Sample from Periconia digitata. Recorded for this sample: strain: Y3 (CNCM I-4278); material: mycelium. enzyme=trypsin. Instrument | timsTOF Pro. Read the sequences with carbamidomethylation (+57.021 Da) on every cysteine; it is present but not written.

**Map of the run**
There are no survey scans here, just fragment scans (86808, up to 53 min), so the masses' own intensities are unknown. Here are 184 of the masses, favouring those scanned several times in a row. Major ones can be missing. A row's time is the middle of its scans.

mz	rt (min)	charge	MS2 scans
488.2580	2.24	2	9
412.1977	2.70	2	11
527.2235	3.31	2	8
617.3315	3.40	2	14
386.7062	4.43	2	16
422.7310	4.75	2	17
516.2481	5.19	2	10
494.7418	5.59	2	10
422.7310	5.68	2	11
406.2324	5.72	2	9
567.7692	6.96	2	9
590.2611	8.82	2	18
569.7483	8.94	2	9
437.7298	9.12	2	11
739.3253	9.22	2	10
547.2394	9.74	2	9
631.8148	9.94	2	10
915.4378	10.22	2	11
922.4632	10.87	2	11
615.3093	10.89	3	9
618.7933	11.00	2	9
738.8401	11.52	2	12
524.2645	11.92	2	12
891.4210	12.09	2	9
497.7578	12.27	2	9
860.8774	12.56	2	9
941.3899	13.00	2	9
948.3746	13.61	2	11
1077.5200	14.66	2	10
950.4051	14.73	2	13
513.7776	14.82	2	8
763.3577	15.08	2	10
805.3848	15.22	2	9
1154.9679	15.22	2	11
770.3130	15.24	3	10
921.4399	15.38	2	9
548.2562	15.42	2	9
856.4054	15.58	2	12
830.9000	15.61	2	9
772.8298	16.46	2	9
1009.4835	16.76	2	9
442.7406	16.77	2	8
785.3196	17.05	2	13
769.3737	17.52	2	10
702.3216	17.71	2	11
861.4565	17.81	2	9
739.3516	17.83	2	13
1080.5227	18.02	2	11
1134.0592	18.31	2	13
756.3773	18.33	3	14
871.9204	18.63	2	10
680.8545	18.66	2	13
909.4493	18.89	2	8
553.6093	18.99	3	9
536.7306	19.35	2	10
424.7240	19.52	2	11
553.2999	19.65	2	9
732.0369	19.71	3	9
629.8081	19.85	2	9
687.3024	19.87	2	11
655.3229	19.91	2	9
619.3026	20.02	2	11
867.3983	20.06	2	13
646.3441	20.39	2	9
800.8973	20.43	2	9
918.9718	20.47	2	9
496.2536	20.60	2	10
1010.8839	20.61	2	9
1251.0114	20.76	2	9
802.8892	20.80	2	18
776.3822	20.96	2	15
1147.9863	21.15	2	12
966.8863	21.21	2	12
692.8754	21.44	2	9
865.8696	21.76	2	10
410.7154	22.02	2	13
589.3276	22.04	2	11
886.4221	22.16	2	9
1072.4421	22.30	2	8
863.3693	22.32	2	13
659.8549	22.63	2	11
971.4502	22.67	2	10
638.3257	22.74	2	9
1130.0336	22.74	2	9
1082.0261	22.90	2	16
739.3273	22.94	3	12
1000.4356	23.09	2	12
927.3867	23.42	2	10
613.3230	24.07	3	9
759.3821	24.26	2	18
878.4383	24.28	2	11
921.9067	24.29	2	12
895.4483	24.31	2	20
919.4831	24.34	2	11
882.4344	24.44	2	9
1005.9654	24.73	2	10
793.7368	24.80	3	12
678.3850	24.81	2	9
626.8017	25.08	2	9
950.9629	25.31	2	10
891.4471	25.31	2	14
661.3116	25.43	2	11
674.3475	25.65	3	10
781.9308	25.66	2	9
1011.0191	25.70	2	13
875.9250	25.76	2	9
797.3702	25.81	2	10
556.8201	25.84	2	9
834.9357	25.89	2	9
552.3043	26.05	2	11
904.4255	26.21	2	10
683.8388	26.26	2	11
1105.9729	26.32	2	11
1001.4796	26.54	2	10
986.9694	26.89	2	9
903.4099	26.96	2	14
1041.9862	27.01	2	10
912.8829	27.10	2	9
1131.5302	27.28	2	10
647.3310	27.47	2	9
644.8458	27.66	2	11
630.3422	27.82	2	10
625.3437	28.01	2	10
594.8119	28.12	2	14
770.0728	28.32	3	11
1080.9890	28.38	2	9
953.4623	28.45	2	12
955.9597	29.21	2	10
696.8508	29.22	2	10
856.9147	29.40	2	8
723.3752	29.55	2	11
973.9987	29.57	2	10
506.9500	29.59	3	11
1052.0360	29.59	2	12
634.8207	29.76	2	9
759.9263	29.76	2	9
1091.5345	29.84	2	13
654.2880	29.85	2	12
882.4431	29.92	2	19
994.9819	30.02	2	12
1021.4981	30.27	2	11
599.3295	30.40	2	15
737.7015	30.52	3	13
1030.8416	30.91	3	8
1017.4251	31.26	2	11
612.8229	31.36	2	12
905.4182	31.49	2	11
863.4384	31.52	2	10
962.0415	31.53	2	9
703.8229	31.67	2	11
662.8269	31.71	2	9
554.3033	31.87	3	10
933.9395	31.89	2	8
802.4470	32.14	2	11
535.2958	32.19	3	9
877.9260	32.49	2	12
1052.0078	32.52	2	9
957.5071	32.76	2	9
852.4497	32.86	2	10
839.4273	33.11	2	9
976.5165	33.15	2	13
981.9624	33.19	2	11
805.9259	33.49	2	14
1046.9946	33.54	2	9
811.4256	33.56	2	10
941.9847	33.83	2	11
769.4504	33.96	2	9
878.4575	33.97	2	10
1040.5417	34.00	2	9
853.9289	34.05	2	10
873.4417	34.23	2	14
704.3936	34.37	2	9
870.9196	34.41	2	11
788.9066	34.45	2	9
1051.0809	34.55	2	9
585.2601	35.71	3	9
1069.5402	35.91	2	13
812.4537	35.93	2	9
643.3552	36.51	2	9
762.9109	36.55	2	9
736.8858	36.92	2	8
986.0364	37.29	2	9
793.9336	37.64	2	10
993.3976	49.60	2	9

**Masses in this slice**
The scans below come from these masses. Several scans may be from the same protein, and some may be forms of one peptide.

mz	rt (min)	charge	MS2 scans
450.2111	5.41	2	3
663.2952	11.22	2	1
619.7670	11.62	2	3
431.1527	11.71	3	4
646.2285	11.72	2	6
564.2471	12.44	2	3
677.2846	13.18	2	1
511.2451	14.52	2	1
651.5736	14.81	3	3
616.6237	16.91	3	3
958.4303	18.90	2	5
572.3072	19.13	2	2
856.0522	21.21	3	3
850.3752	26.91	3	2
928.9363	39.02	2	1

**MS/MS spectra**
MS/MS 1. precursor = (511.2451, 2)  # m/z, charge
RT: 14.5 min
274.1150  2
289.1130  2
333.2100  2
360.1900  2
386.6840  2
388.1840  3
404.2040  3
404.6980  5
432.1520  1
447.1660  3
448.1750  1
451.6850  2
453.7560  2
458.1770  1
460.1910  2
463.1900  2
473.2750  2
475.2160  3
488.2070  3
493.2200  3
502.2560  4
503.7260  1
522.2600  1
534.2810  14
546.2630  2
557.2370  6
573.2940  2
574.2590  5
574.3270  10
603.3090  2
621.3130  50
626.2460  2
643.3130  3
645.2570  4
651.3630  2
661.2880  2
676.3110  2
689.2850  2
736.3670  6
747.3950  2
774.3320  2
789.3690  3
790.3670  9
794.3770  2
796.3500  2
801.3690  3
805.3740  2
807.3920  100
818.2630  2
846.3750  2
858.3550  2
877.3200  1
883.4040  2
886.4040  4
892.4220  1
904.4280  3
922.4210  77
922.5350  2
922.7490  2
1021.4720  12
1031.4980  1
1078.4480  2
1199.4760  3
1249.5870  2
Match: VDWSSNVSK - confident
Peaks accounted for: y3 at 333.2100; y5 at 534.2810; y6 at 621.3130; y7 at 807.3920; y7(2+) at 404.2040; y8 at 922.4210; b4 at 488.2070; b6 at 689.2850; y6-18 at 603.3090; y7-18 at 789.3690; y7-17 at 790.3670; y8-18 at 904.4280; b5-18 at 557.2370; b8-17 at 858.3550; a6 at 661.2880; internal-WS at 274.1150; internal-SSN at 289.1130

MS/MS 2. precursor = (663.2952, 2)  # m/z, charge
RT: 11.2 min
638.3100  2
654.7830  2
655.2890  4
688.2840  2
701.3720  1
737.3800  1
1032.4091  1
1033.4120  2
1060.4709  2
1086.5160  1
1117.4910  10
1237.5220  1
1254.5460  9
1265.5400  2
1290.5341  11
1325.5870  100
Match: AHGCYVSEQFK - confident
Peaks accounted for: y5 at 638.3100; y6 at 737.3800; y8 at 1060.4709; y9 at 1117.4910; y10 at 1254.5460; b6 at 688.2840; b9 at 1032.4091; y10-17 at 1237.5220; p-17(2+) at 654.7830; p at 1325.5870; b9 13C at 1033.4120

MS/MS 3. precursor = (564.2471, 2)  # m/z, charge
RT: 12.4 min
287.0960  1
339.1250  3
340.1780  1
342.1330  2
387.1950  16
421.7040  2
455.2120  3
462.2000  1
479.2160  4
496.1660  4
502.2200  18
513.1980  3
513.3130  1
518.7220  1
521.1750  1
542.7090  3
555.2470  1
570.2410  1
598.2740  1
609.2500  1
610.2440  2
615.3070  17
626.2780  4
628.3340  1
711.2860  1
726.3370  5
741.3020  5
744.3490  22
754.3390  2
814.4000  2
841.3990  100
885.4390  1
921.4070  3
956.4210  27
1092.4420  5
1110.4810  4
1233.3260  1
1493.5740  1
Match: GNDPELDPDR - confident
Peaks accounted for: y3 at 387.1950; y4 at 502.2200; y5 at 615.3070; y6 at 744.3490; y7 at 841.3990; y8 at 956.4210; b3 at 287.0960; b5 at 513.1980; b6 at 626.2780; b7 at 741.3020; y5-17 at 598.2740; y6-18 at 726.3370; b5-17 at 496.1660; b6-17 at 609.2500; p-18(2+) at 555.2470; internal-DPEL at 455.2120

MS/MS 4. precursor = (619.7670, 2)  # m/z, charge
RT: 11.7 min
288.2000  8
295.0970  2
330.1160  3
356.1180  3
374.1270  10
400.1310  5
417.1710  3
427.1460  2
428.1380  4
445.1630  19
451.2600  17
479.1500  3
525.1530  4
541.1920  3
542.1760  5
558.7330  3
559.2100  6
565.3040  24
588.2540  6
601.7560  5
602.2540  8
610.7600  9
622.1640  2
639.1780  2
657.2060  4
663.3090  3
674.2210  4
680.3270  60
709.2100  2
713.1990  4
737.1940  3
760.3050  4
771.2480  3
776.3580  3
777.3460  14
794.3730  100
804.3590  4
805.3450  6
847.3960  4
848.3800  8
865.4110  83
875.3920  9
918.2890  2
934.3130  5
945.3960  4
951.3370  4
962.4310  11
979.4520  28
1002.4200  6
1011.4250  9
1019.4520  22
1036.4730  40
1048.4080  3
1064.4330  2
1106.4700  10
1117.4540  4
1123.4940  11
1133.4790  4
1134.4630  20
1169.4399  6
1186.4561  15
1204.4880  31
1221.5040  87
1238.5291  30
Match: DSGNANDNYIR - confident
Peaks accounted for: y2 at 288.2000; y3 at 451.2600; y4 at 565.3040; y5 at 680.3270; y6 at 794.3730; y7 at 865.4110; y8 at 979.4520; y9 at 1036.4730; y10 at 1123.4940; b4 at 374.1270; b5 at 445.1630; b6 at 559.2100; b9 at 951.3370; b10 at 1064.4330; y5-17 at 663.3090; y6-18 at 776.3580; y6-17 at 777.3460; y7-18 at 847.3960; y7-17 at 848.3800; y8-17 at 962.4310; y9-17 at 1019.4520; y10-17 at 1106.4700; b4-18 at 356.1180; b5-17 at 428.1380; b6-18 at 541.1920; b6-17 at 542.1760; b7-17 at 657.2060; b8-17 at 771.2480; b9-17 at 934.3130; a5 at 417.1710; p-18(2+) at 610.7600; p at 1238.5291

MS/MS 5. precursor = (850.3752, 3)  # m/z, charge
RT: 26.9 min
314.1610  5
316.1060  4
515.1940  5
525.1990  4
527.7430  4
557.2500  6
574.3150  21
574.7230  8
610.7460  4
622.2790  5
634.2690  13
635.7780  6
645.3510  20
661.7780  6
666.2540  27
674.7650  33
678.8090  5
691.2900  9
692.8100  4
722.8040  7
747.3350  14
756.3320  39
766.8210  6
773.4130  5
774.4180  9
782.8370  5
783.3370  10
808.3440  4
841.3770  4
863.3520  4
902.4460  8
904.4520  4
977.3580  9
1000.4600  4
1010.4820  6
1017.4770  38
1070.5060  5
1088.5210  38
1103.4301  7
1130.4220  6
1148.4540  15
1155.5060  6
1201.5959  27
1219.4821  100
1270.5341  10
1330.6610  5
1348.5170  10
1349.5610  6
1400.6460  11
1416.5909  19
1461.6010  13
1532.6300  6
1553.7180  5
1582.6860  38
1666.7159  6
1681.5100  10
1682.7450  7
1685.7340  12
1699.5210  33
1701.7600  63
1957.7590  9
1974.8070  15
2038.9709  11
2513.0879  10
Match: [Gln->pyro-Glu]-QAAHGWGGNDGNAELADEQAGDAIAK - probable
Peaks accounted for: y6 at 574.3150; y7 at 645.3510; y8 at 773.4130; y9 at 902.4460; y10 at 1017.4770; y11 at 1088.5210; y12 at 1201.5959; b6 at 634.2690; b7 at 691.2900; b12 at 1148.4540; b12(2+) at 574.7230; b13 at 1219.4821; b14 at 1348.5170; b14(2+) at 674.7650; b15 at 1461.6010; b16 at 1532.6300; b16(2+) at 766.8210; y10-17 at 1000.4600; y11-18 at 1070.5060; b12-18 at 1130.4220; b14-17(2+) at 666.2540

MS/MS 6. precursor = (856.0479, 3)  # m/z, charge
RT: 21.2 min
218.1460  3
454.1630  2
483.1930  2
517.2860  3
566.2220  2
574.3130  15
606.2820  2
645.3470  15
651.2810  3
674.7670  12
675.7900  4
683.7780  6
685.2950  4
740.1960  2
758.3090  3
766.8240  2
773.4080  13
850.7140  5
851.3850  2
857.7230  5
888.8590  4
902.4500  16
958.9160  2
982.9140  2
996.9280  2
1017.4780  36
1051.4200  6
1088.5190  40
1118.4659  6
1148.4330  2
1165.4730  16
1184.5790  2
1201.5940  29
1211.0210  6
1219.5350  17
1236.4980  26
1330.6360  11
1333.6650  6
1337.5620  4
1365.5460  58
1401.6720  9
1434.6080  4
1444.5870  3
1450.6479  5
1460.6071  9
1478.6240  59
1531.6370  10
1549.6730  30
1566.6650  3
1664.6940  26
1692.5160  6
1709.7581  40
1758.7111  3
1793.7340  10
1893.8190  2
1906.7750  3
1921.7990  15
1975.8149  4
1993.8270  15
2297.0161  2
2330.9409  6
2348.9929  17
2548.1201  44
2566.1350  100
Relative to scan 5, the neutral mass is about 17.02 Da heavier. Recurring here: that scan's y6, y7, y8, y9, y10, y11 and y12. Moved by the same mass: that scan's b12 to 1165.4730, b13 to 1236.4980, b14 to 1365.5460, b15 to 1478.6240, b16 to 1549.6730.
Match: QAAHGWGGNDGNAELADEQAGDAIAK - confident
Peaks accounted for: y2 at 218.1460; y5 at 517.2860; y6 at 574.3130; y7 at 645.3470; y8 at 773.4080; y9 at 902.4500; y10 at 1017.4780; y11 at 1088.5190; y12 at 1201.5940; y13 at 1330.6360; y14 at 1401.6720; y25(2+) at 1219.5350; b11 at 1051.4200; b12 at 1165.4730; b13 at 1236.4980; b14 at 1365.5460; b15 at 1478.6240; b16 at 1549.6730; b17 at 1664.6940; b18 at 1793.7340; b19 at 1921.7990; b20(2+) at 996.9280; b23(2+) at 1118.4659; b24 at 2348.9929; y12-17 at 1184.5790; y25-17(2+) at 1211.0210; b12-17 at 1148.4330; b14-17(2+) at 674.7670; b15-18 at 1460.6071; b16-18 at 1531.6370; b16-17(2+) at 766.8240; b18-17(2+) at 888.8590; b20-17 at 1975.8149; p at 2566.1350

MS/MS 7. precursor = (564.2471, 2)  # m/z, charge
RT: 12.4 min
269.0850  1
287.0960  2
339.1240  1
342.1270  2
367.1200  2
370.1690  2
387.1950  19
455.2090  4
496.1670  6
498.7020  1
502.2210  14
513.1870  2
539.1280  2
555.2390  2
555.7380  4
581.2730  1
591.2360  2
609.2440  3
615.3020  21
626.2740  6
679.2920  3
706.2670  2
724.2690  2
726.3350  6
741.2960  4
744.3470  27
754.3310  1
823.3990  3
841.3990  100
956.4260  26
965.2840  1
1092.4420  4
The same precursor as scan 3 and at about the same time. Recurring here: scan 3's b6, b7, y3, y4, y5, y6, y7 and y8.
Match: GNDPELDPDR - confident
Peaks accounted for: y3 at 387.1950; y4 at 502.2210; y5 at 615.3020; y6 at 744.3470; y7 at 841.3990; y8 at 956.4260; b3 at 287.0960; b5 at 513.1870; b6 at 626.2740; b7 at 741.2960; y3-17 at 370.1690; y6-18 at 726.3350; y7-18 at 823.3990; b3-18 at 269.0850; b4-17 at 367.1200; b5-17 at 496.1670; b6-17 at 609.2440; b7-17 at 724.2690; p-18(2+) at 555.2390; p-17(2+) at 555.7380; internal-DPE at 342.1270; internal-DPEL at 455.2090

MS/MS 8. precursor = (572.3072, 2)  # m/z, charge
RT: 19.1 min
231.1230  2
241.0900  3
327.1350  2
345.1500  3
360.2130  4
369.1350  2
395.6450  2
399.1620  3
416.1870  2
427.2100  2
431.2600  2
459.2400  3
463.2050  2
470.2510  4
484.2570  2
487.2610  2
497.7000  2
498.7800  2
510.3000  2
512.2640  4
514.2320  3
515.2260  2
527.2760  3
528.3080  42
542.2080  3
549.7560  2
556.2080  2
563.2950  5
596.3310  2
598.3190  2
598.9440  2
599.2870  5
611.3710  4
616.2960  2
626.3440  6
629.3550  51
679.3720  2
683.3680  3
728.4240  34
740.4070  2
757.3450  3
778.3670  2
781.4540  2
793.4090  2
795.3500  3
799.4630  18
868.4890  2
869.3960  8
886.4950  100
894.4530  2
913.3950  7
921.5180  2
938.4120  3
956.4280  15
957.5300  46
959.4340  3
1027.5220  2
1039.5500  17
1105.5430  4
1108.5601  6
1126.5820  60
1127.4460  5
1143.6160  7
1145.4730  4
Match: WASAVTPAVGGK - confident
Peaks accounted for: y5 at 431.2600; y6 at 528.3080; y7 at 629.3550; y8 at 728.4240; y9 at 799.4630; y10 at 886.4950; y11 at 957.5300; b3 at 345.1500; b4 at 416.1870; b6 at 616.2960; y9-18 at 781.4540; y10-18 at 868.4890; p-18(2+) at 563.2950

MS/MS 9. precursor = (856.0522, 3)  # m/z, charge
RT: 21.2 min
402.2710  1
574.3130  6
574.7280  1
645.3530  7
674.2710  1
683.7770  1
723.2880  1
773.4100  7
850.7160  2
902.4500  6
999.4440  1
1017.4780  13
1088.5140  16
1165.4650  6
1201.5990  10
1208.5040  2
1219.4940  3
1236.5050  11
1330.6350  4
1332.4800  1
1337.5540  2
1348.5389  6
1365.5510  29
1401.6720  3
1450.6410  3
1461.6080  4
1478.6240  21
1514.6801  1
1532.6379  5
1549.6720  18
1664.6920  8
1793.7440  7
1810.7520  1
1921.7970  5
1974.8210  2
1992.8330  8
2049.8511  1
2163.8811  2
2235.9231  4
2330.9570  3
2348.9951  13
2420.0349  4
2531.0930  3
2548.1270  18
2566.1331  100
The same precursor as scan 6 and at about the same time. Recurring here: scan 6's y7, y8, y9, y10, y11, y12, y13 and y14.
Match: QAAHGWGGNDGNAELADEQAGDAIAK - confident
Peaks accounted for: y4 at 402.2710; y6 at 574.3130; y7 at 645.3530; y8 at 773.4100; y9 at 902.4500; y10 at 1017.4780; y11 at 1088.5140; y12 at 1201.5990; y13 at 1330.6350; y14 at 1401.6720; b12 at 1165.4650; b13 at 1236.5050; b14 at 1365.5510; b15 at 1478.6240; b16 at 1549.6720; b17 at 1664.6920; b18 at 1793.7440; b19 at 1921.7970; b20 at 1992.8330; b21 at 2049.8511; b23 at 2235.9231; b24 at 2348.9951; b25 at 2420.0349; b12-17(2+) at 574.7280; b13-17 at 1219.4940; b14-18(2+) at 674.2710; b15-17 at 1461.6080; b16-17 at 1532.6379; b20-18 at 1974.8210; a13 at 1208.5040; a14 at 1337.5540; a15 at 1450.6410; p at 2566.1331

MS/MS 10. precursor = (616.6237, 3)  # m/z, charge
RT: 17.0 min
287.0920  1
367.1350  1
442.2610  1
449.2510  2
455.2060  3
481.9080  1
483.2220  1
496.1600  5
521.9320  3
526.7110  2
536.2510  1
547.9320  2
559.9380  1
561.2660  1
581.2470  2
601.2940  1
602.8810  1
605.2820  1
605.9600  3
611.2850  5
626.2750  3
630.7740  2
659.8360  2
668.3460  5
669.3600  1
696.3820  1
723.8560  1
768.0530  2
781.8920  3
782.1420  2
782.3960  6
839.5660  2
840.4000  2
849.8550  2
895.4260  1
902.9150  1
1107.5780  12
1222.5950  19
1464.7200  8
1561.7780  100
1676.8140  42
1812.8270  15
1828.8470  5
Compared with scan 3, this peptide measures about 720.37 Da heavier. The peaks in common include scan 3's b6. Shifted by that mass: that scan's y3 to 1107.5780 (y10 here), y4 to 1222.5950 (y11 here), y6 to 1464.7200 (y13 here), y7 to 1561.7780 (y14 here), y8 to 1676.8140 (y15 here).
Match: GNDPELDPDRAPEPPTK - probable
Peaks accounted for: y4 at 442.2610; y10 at 1107.5780; y11 at 1222.5950; y12(2+) at 668.3460; y13 at 1464.7200; y14 at 1561.7780; y15 at 1676.8140; b6 at 626.2750; y12-17(2+) at 659.8360; y13-18(2+) at 723.8560; b5-17 at 496.1600; b12-17(2+) at 630.7740

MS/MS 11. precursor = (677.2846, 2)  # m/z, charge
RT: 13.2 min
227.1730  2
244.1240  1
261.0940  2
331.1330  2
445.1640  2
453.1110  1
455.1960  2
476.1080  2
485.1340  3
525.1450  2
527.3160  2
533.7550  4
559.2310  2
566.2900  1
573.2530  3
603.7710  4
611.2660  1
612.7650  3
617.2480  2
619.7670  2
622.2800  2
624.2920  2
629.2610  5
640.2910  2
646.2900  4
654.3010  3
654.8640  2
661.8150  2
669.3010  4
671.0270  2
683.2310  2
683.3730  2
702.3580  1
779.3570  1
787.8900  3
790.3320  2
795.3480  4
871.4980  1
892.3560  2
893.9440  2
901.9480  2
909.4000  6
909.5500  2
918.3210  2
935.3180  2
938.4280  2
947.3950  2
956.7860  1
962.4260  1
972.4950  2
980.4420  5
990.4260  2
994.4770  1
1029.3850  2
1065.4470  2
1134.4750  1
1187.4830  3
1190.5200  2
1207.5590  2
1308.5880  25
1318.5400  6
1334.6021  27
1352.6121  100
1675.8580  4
Against scan 4, this peptide measures about 115.04 Da heavier. Shared peaks include that scan's b5. Shifted by that mass: scan 4's y3 to 566.2900 (y4 here), y5 to 795.3480 (y6 here), y6 to 909.4000 (y7 here), y7 to 980.4420 (y8 here).
Match: DSGNANDNYIRD - probable
Peaks accounted for: y4 at 566.2900; y6 at 795.3480; y7 at 909.4000; y7(2+) at 455.1960; y8 at 980.4420; y11(2+) at 619.7670; b5 at 445.1640; y8-18 at 962.4260; y10-17 at 1134.4750

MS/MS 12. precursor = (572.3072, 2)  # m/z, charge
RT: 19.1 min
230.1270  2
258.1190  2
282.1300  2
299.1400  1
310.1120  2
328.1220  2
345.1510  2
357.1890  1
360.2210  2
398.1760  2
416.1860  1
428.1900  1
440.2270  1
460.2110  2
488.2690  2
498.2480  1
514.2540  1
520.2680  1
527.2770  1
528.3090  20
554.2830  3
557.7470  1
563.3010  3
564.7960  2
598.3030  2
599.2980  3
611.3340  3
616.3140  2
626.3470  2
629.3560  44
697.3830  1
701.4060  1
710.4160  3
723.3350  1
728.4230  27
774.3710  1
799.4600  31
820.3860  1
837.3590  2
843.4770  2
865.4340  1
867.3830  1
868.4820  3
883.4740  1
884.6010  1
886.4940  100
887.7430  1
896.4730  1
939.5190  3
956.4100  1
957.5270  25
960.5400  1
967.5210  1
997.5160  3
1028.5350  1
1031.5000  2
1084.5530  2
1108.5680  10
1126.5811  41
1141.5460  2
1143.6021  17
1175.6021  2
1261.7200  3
Same precursor as scan 8 and at about the same time. Shared peaks include that scan's b3, b4, y6, y7, y8, y9, y10 and y11.
Match: WASAVTPAVGGK - confident
Peaks accounted for: y4 at 360.2210; y6 at 528.3090; y7 at 629.3560; y8 at 728.4230; y9 at 799.4600; y10 at 886.4940; y11 at 957.5270; b2 at 258.1190; b3 at 345.1510; b4 at 416.1860; b6 at 616.3140; b9 at 883.4740; b11 at 997.5160; y7-18 at 611.3340; y8-18 at 710.4160; y10-18 at 868.4820; y11-18 at 939.5190; b4-18 at 398.1760; b6-18 at 598.3030; b9-18 at 865.4340; a2 at 230.1270; p-18(2+) at 563.3010; p at 1143.6021

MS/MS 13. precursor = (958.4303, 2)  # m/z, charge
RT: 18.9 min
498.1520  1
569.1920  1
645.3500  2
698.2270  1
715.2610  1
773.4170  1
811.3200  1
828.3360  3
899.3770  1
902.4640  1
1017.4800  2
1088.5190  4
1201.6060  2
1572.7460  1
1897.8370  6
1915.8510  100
Compared with scan 6, this peptide measures about 650.28 Da lighter. The peaks in common include that scan's y7, y8, y9, y10, y11 and y12. Shifted by that mass: that scan's b14 to 715.2610 (b8 here), b15 to 828.3360 (b9 here), b16 to 899.3770 (b10 here).
Match: GGNDGNAELADEQAGDAIAK - probable
Peaks accounted for: y7 at 645.3500; y8 at 773.4170; y9 at 902.4640; y10 at 1017.4800; y11 at 1088.5190; y12 at 1201.6060; y16 at 1572.7460; b8 at 715.2610; b9 at 828.3360; b10 at 899.3770; b6-17 at 498.1520; b7-17 at 569.1920; b8-17 at 698.2270; b9-17 at 811.3200; p at 1915.8510

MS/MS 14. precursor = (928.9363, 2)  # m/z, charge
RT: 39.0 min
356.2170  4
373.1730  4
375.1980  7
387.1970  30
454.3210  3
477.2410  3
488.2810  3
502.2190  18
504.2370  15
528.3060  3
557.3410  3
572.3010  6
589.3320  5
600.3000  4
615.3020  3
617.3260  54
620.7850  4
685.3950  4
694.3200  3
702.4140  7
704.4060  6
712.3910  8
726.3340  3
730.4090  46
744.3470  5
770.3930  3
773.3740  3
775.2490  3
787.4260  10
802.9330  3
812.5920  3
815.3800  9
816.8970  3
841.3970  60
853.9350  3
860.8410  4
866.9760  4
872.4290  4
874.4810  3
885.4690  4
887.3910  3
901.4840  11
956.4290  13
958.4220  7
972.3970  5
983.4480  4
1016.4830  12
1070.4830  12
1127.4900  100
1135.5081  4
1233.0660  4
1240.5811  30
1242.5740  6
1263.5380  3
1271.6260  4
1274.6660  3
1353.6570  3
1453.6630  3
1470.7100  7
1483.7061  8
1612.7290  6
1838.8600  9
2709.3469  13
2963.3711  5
Compared with scan 3, the neutral mass is about 729.38 Da heavier. Shared peaks include that scan's y3, y4, y5, y6, y7 and y8. Moved by the same mass: that scan's b3 to 1016.4830 (b9 here), b5 to 1242.5740 (b11 here), b7 to 1470.7100 (b13 here).
Match: NLFELLGNDPELDPDR - probable
Peaks accounted for: y3 at 387.1970; y4 at 502.2190; y5 at 615.3020; y6 at 744.3470; y7 at 841.3970; y8 at 956.4290; y9 at 1070.4830; y10 at 1127.4900; y11 at 1240.5811; y11(2+) at 620.7850; y12 at 1353.6570; y14(2+) at 815.3800; b3 at 375.1980; b4 at 504.2370; b5 at 617.3260; b6 at 730.4090; b7 at 787.4260; b8 at 901.4840; b9 at 1016.4830; b11 at 1242.5740; b13 at 1470.7100; y6-18 at 726.3340; y14-17 at 1612.7290; b5-17 at 600.3000; b6-18 at 712.3910; b7-17 at 770.3930; b13-17 at 1453.6630; a5 at 589.3320; a6 at 702.4140; internal-ELL at 356.2170

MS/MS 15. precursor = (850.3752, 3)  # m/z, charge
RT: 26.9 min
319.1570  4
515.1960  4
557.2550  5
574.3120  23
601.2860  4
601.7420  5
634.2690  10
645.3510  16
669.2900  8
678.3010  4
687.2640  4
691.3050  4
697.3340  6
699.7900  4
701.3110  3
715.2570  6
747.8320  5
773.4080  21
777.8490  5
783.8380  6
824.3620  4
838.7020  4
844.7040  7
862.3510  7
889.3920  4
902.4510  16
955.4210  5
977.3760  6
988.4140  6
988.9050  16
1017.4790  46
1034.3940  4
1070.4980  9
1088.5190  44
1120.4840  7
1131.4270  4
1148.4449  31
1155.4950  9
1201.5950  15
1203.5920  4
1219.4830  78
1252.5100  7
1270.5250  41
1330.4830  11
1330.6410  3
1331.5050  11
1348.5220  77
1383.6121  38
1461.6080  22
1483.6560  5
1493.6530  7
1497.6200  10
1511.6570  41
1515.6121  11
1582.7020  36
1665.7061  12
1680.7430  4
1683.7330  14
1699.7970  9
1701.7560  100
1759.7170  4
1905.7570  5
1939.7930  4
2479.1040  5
Same precursor as scan 5 and at about the same time. The peaks in common include scan 5's b15, y6, y7, y8, y9, y10, y11 and y12.
Match: [Gln->pyro-Glu]-QAAHGWGGNDGNAELADEQAGDAIAK - confident
Peaks accounted for: y6 at 574.3120; y7 at 645.3510; y8 at 773.4080; y9 at 902.4510; y10 at 1017.4790; y11 at 1088.5190; y12 at 1201.5950; y13 at 1330.6410; b6 at 634.2690; b9 at 862.3510; b10 at 977.3760; b11 at 1034.3940; b12 at 1148.4449; b13 at 1219.4830; b14 at 1348.5220; b15 at 1461.6080; b20(2+) at 988.4140; y11-18 at 1070.4980; b12-17 at 1131.4270; b14-17 at 1331.5050; b16-17 at 1515.6121; p-17(3+) at 844.7040

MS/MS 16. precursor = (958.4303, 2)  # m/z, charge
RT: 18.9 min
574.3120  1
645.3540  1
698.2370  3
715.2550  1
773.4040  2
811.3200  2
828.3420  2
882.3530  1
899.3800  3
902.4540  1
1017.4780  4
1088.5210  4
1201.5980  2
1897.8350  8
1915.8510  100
The same precursor as scan 13 and at about the same time. Recurring here: that scan's b9, b10, y7, y8, y9, y10, y11 and y12.
Match: GGNDGNAELADEQAGDAIAK - probable
Peaks accounted for: y6 at 574.3120; y7 at 645.3540; y8 at 773.4040; y9 at 902.4540; y10 at 1017.4780; y11 at 1088.5210; y12 at 1201.5980; b8 at 715.2550; b9 at 828.3420; b10 at 899.3800; b8-17 at 698.2370; b9-17 at 811.3200; b10-17 at 882.3530; p at 1915.8510

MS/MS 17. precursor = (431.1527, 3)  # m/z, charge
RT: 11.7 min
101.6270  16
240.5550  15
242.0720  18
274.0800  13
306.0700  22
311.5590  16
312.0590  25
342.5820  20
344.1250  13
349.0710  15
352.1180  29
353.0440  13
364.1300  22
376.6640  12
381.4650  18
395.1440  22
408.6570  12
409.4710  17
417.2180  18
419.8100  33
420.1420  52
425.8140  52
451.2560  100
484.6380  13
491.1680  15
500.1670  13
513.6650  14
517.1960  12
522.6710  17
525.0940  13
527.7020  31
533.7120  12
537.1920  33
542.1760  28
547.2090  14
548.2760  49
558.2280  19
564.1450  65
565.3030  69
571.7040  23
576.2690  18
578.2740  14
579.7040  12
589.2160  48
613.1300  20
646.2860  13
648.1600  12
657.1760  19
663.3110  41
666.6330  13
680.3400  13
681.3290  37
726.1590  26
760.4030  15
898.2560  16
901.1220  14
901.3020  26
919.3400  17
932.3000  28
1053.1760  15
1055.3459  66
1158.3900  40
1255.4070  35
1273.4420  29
Match: DSGNANDNYIR and an iron(III) ion in place of three protons (+52.911 Da), position not fixed by the fragments - possible
Peaks accounted for: y4 at 565.3030; y4-17 at 548.2760; y7-17 at 901.3020; y10-18(2+) at 579.7040; b6-17 at 542.1760

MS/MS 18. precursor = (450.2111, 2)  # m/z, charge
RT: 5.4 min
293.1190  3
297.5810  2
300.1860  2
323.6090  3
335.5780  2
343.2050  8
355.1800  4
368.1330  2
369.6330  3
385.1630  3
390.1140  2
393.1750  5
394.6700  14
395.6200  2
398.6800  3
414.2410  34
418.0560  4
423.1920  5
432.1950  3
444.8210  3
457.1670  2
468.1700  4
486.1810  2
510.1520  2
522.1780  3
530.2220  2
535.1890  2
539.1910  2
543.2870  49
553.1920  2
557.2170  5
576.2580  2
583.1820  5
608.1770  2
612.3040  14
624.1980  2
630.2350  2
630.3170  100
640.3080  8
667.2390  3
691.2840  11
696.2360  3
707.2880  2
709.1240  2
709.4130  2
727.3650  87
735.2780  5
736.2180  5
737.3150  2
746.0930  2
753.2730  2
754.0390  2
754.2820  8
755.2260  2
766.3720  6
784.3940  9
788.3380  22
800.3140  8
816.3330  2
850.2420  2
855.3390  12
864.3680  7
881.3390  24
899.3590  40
Match: N[Deamidated]GPSEAPAR - confident
Peaks accounted for: y3 at 343.2050; y4 at 414.2410; y5 at 543.2870; y6 at 630.3170; y7 at 727.3650; y8 at 784.3940; b5 at 486.1810; b6 at 557.2170; y6-18 at 612.3040; y7-18(2+) at 355.1800; y8-18 at 766.3720; b5-18 at 468.1700; b8-18 at 707.2880

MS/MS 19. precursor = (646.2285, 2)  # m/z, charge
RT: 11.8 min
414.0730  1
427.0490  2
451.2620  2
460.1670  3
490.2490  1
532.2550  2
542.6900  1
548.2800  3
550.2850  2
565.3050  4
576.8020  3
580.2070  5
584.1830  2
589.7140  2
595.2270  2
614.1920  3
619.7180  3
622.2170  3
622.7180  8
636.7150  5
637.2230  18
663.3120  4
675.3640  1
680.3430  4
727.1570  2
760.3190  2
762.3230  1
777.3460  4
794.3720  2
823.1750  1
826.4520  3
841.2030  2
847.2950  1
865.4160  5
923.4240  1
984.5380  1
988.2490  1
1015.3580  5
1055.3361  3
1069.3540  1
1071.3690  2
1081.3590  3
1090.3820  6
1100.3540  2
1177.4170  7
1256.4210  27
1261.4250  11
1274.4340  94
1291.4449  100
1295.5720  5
Match: DSGNANDNYIR, carrying an iron(III) ion in place of three protons (+52.911 Da) at an undetermined site - possible
Peaks accounted for: y3 at 451.2620; y4 at 565.3050; y5 at 680.3430; y6 at 794.3720; y7 at 865.4160; b4 at 427.0490; b7 at 727.1570; b8 at 841.2030; y4-17 at 548.2800; y5-17 at 663.3120; y6-17 at 777.3460; b8-18 at 823.1750; p-18(2+) at 637.2230

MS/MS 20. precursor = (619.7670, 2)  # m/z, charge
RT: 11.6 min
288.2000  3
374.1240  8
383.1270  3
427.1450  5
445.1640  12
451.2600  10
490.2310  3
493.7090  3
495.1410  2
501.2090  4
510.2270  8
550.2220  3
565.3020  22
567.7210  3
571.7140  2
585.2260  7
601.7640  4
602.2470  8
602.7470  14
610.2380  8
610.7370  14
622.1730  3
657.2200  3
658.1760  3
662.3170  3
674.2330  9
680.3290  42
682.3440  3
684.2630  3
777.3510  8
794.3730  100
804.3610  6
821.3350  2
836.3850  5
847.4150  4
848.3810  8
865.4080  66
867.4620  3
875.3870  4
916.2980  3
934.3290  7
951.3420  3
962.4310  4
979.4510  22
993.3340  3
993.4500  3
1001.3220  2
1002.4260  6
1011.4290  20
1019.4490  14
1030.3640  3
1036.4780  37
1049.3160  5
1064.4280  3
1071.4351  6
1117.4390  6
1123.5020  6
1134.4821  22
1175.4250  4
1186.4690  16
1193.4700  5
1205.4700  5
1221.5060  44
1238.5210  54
Same precursor as scan 4 and at about the same time. Shared peaks include that scan's y3, y4, y5, y6, y7, y8, y9 and y10.
Match: DSGNANDNYIR - confident
Peaks accounted for: y2 at 288.2000; y3 at 451.2600; y4 at 565.3020; y5 at 680.3290; y6 at 794.3730; y7 at 865.4080; y8 at 979.4510; y8(2+) at 490.2310; y9 at 1036.4780; y10 at 1123.5020; b4 at 374.1240; b5 at 445.1640; b7 at 674.2330; b9 at 951.3420; b10 at 1064.4280; y5-18 at 662.3170; y6-17 at 777.3510; y7-17 at 848.3810; y8-17 at 962.4310; y9-17 at 1019.4490; y9-17(2+) at 510.2270; p at 1238.5210

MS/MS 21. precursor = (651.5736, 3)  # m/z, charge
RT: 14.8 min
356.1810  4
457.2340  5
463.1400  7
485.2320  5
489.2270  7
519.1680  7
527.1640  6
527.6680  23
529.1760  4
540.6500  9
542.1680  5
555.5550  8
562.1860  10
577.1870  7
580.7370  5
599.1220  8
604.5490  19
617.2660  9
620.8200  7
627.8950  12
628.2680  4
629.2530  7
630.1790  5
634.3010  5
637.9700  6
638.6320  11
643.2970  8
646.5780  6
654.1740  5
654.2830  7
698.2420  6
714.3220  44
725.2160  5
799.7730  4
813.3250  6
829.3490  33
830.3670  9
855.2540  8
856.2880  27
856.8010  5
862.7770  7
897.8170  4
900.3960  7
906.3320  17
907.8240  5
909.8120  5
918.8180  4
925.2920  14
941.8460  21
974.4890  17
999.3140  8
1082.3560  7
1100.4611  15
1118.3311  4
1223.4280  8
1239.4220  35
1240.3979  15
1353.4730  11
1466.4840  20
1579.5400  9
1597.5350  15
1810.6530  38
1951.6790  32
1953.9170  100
Match: AAVNEDAEAEADPEPEDK and an iron(III) ion in place of three protons (+52.911 Da), position not fixed by the fragments - probable
Peaks accounted for: y5 at 617.2660; y6 at 714.3220; y7 at 829.3490; y8 at 900.3960; y10 at 1100.4611; y12 at 1353.4730; y14 at 1597.5350; y15(2+) at 856.2880; y16 at 1810.6530; y17(3+) at 627.8950; b5 at 485.2320; b12 at 1239.4220; y14-18 at 1579.5400; b7-17 at 654.2830

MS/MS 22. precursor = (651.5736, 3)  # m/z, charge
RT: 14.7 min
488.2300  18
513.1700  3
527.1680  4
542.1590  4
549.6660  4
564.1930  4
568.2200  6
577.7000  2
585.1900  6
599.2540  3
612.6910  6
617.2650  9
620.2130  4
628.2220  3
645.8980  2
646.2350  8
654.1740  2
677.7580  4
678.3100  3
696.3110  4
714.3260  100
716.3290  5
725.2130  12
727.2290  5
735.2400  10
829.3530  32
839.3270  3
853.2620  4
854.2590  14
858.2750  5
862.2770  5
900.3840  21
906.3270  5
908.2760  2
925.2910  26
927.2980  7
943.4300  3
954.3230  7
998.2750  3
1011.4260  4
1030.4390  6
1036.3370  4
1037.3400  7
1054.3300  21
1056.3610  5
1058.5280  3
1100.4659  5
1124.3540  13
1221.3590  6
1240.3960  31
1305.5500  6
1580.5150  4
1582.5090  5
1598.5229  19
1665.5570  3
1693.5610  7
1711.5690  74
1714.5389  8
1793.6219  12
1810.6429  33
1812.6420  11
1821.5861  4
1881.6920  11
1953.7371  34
Match: AAVNEDAEAEADPEPEDK + an iron(III) ion in place of three protons (+52.911 Da) (site open) - possible
Peaks accounted for: y4 at 488.2300; y5 at 617.2650; y6 at 714.3260; y7 at 829.3530; y8 at 900.3840; y10 at 1100.4659; y15 at 1711.5690; y16 at 1810.6429; y17 at 1881.6920; b8 at 853.2620; b11 at 1124.3540; y5-18 at 599.2540; y6-18 at 696.3110; y9-18 at 1011.4260; y14-17 at 1580.5150; y15-18 at 1693.5610; y16-17 at 1793.6219; b12-18 at 1221.3590; p-17(3+) at 645.8980; internal-PEPED at 568.2200

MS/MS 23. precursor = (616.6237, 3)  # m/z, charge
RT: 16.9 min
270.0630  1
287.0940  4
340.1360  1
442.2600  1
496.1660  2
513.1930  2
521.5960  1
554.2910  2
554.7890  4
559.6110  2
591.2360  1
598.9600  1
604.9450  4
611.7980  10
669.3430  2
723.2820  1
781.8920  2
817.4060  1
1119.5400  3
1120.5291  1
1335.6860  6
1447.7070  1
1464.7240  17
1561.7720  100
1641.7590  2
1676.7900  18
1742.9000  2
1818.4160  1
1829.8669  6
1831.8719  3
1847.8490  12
Same precursor as scan 10 and at about the same time. Shared peaks include that scan's y4, y13, y14 and y15.
Match: GNDPELDPDRAPEPPTK - probable
Peaks accounted for: y4 at 442.2600; y10(2+) at 554.2910; y11(2+) at 611.7980; y12 at 1335.6860; y13 at 1464.7240; y14 at 1561.7720; y15 at 1676.7900; b3 at 287.0940; b5 at 513.1930; y13-17 at 1447.7070; b5-17 at 496.1660; b7-18 at 723.2820; p at 1847.8490

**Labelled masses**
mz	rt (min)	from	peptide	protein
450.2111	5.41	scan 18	N[Deamidated]GPSEAPAR	Hyaluronan/mRNA-binding protein domain-containing protein (A0A9W4XIP1)
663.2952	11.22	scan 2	AHGCYVSEQFK	ALA1
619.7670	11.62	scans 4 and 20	DSGNANDNYIR	Hyaluronan/mRNA-binding protein domain-containing protein (A0A9W4XIP1)
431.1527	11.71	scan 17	DSGNANDNYIR with an iron(III) ion in place of three protons (+52.911 Da); the site is not settled (only a guess)	Hyaluronan/mRNA-binding protein domain-containing protein (A0A9W4XIP1), if the peptide is right
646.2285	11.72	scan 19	DSGNANDNYIR with an iron(III) ion in place of three protons (+52.911 Da) (unlocalised) (only a guess)	Hyaluronan/mRNA-binding protein domain-containing protein (A0A9W4XIP1), if the peptide is right
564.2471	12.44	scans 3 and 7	GNDPELDPDR	Hyaluronan/mRNA-binding protein domain-containing protein (A0A9W4XIP1)
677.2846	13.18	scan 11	DSGNANDNYIRD	Hyaluronan/mRNA-binding protein domain-containing protein (A0A9W4XIP1)
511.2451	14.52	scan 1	VDWSSNVSK	ALA1
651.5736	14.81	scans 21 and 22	AAVNEDAEAEADPEPEDK and an iron(III) ion in place of three protons (+52.911 Da), position not fixed by the fragments	Hyaluronan/mRNA-binding protein domain-containing protein (A0A9W4XIP1)
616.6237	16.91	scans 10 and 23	GNDPELDPDRAPEPPTK	Hyaluronan/mRNA-binding protein domain-containing protein (A0A9W4XIP1)
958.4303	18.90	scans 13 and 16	GGNDGNAELADEQAGDAIAK	Hyaluronan/mRNA-binding protein domain-containing protein (A0A9W4XIP1)
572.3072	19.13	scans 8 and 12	WASAVTPAVGGK	ALA1
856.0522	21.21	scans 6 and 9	QAAHGWGGNDGNAELADEQAGDAIAK	Hyaluronan/mRNA-binding protein domain-containing protein (A0A9W4XIP1)
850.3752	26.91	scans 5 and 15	[Gln->pyro-Glu]-QAAHGWGGNDGNAELADEQAGDAIAK	Hyaluronan/mRNA-binding protein domain-containing protein (A0A9W4XIP1)
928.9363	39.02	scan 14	NLFELLGNDPELDPDR	Hyaluronan/mRNA-binding protein domain-containing protein (A0A9W4XIP1)

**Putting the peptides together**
- Scans 1, 2, 8 and 12: 3 peptides of Alanine--tRNA ligase (ALA1, A0A9W4U9F2). These scans cover residues 957-965, 999-1009 and 1018-1029 of its 1065 residues.
- Scans 3, 4, 5, 6, 7, 9, 10, 11, 13, 14, 15, 16, 18, 20, 21 and 23: 9 peptides of Hyaluronan/mRNA-binding protein domain-containing protein (PDIGIT_LOCUS6114, A0A9W4XIP1). These scans cover residues 7-29, 42-50, 62-73, 127-152 and 157-174 of its 318 residues. Scans 17, 19 and 22 may belong here too.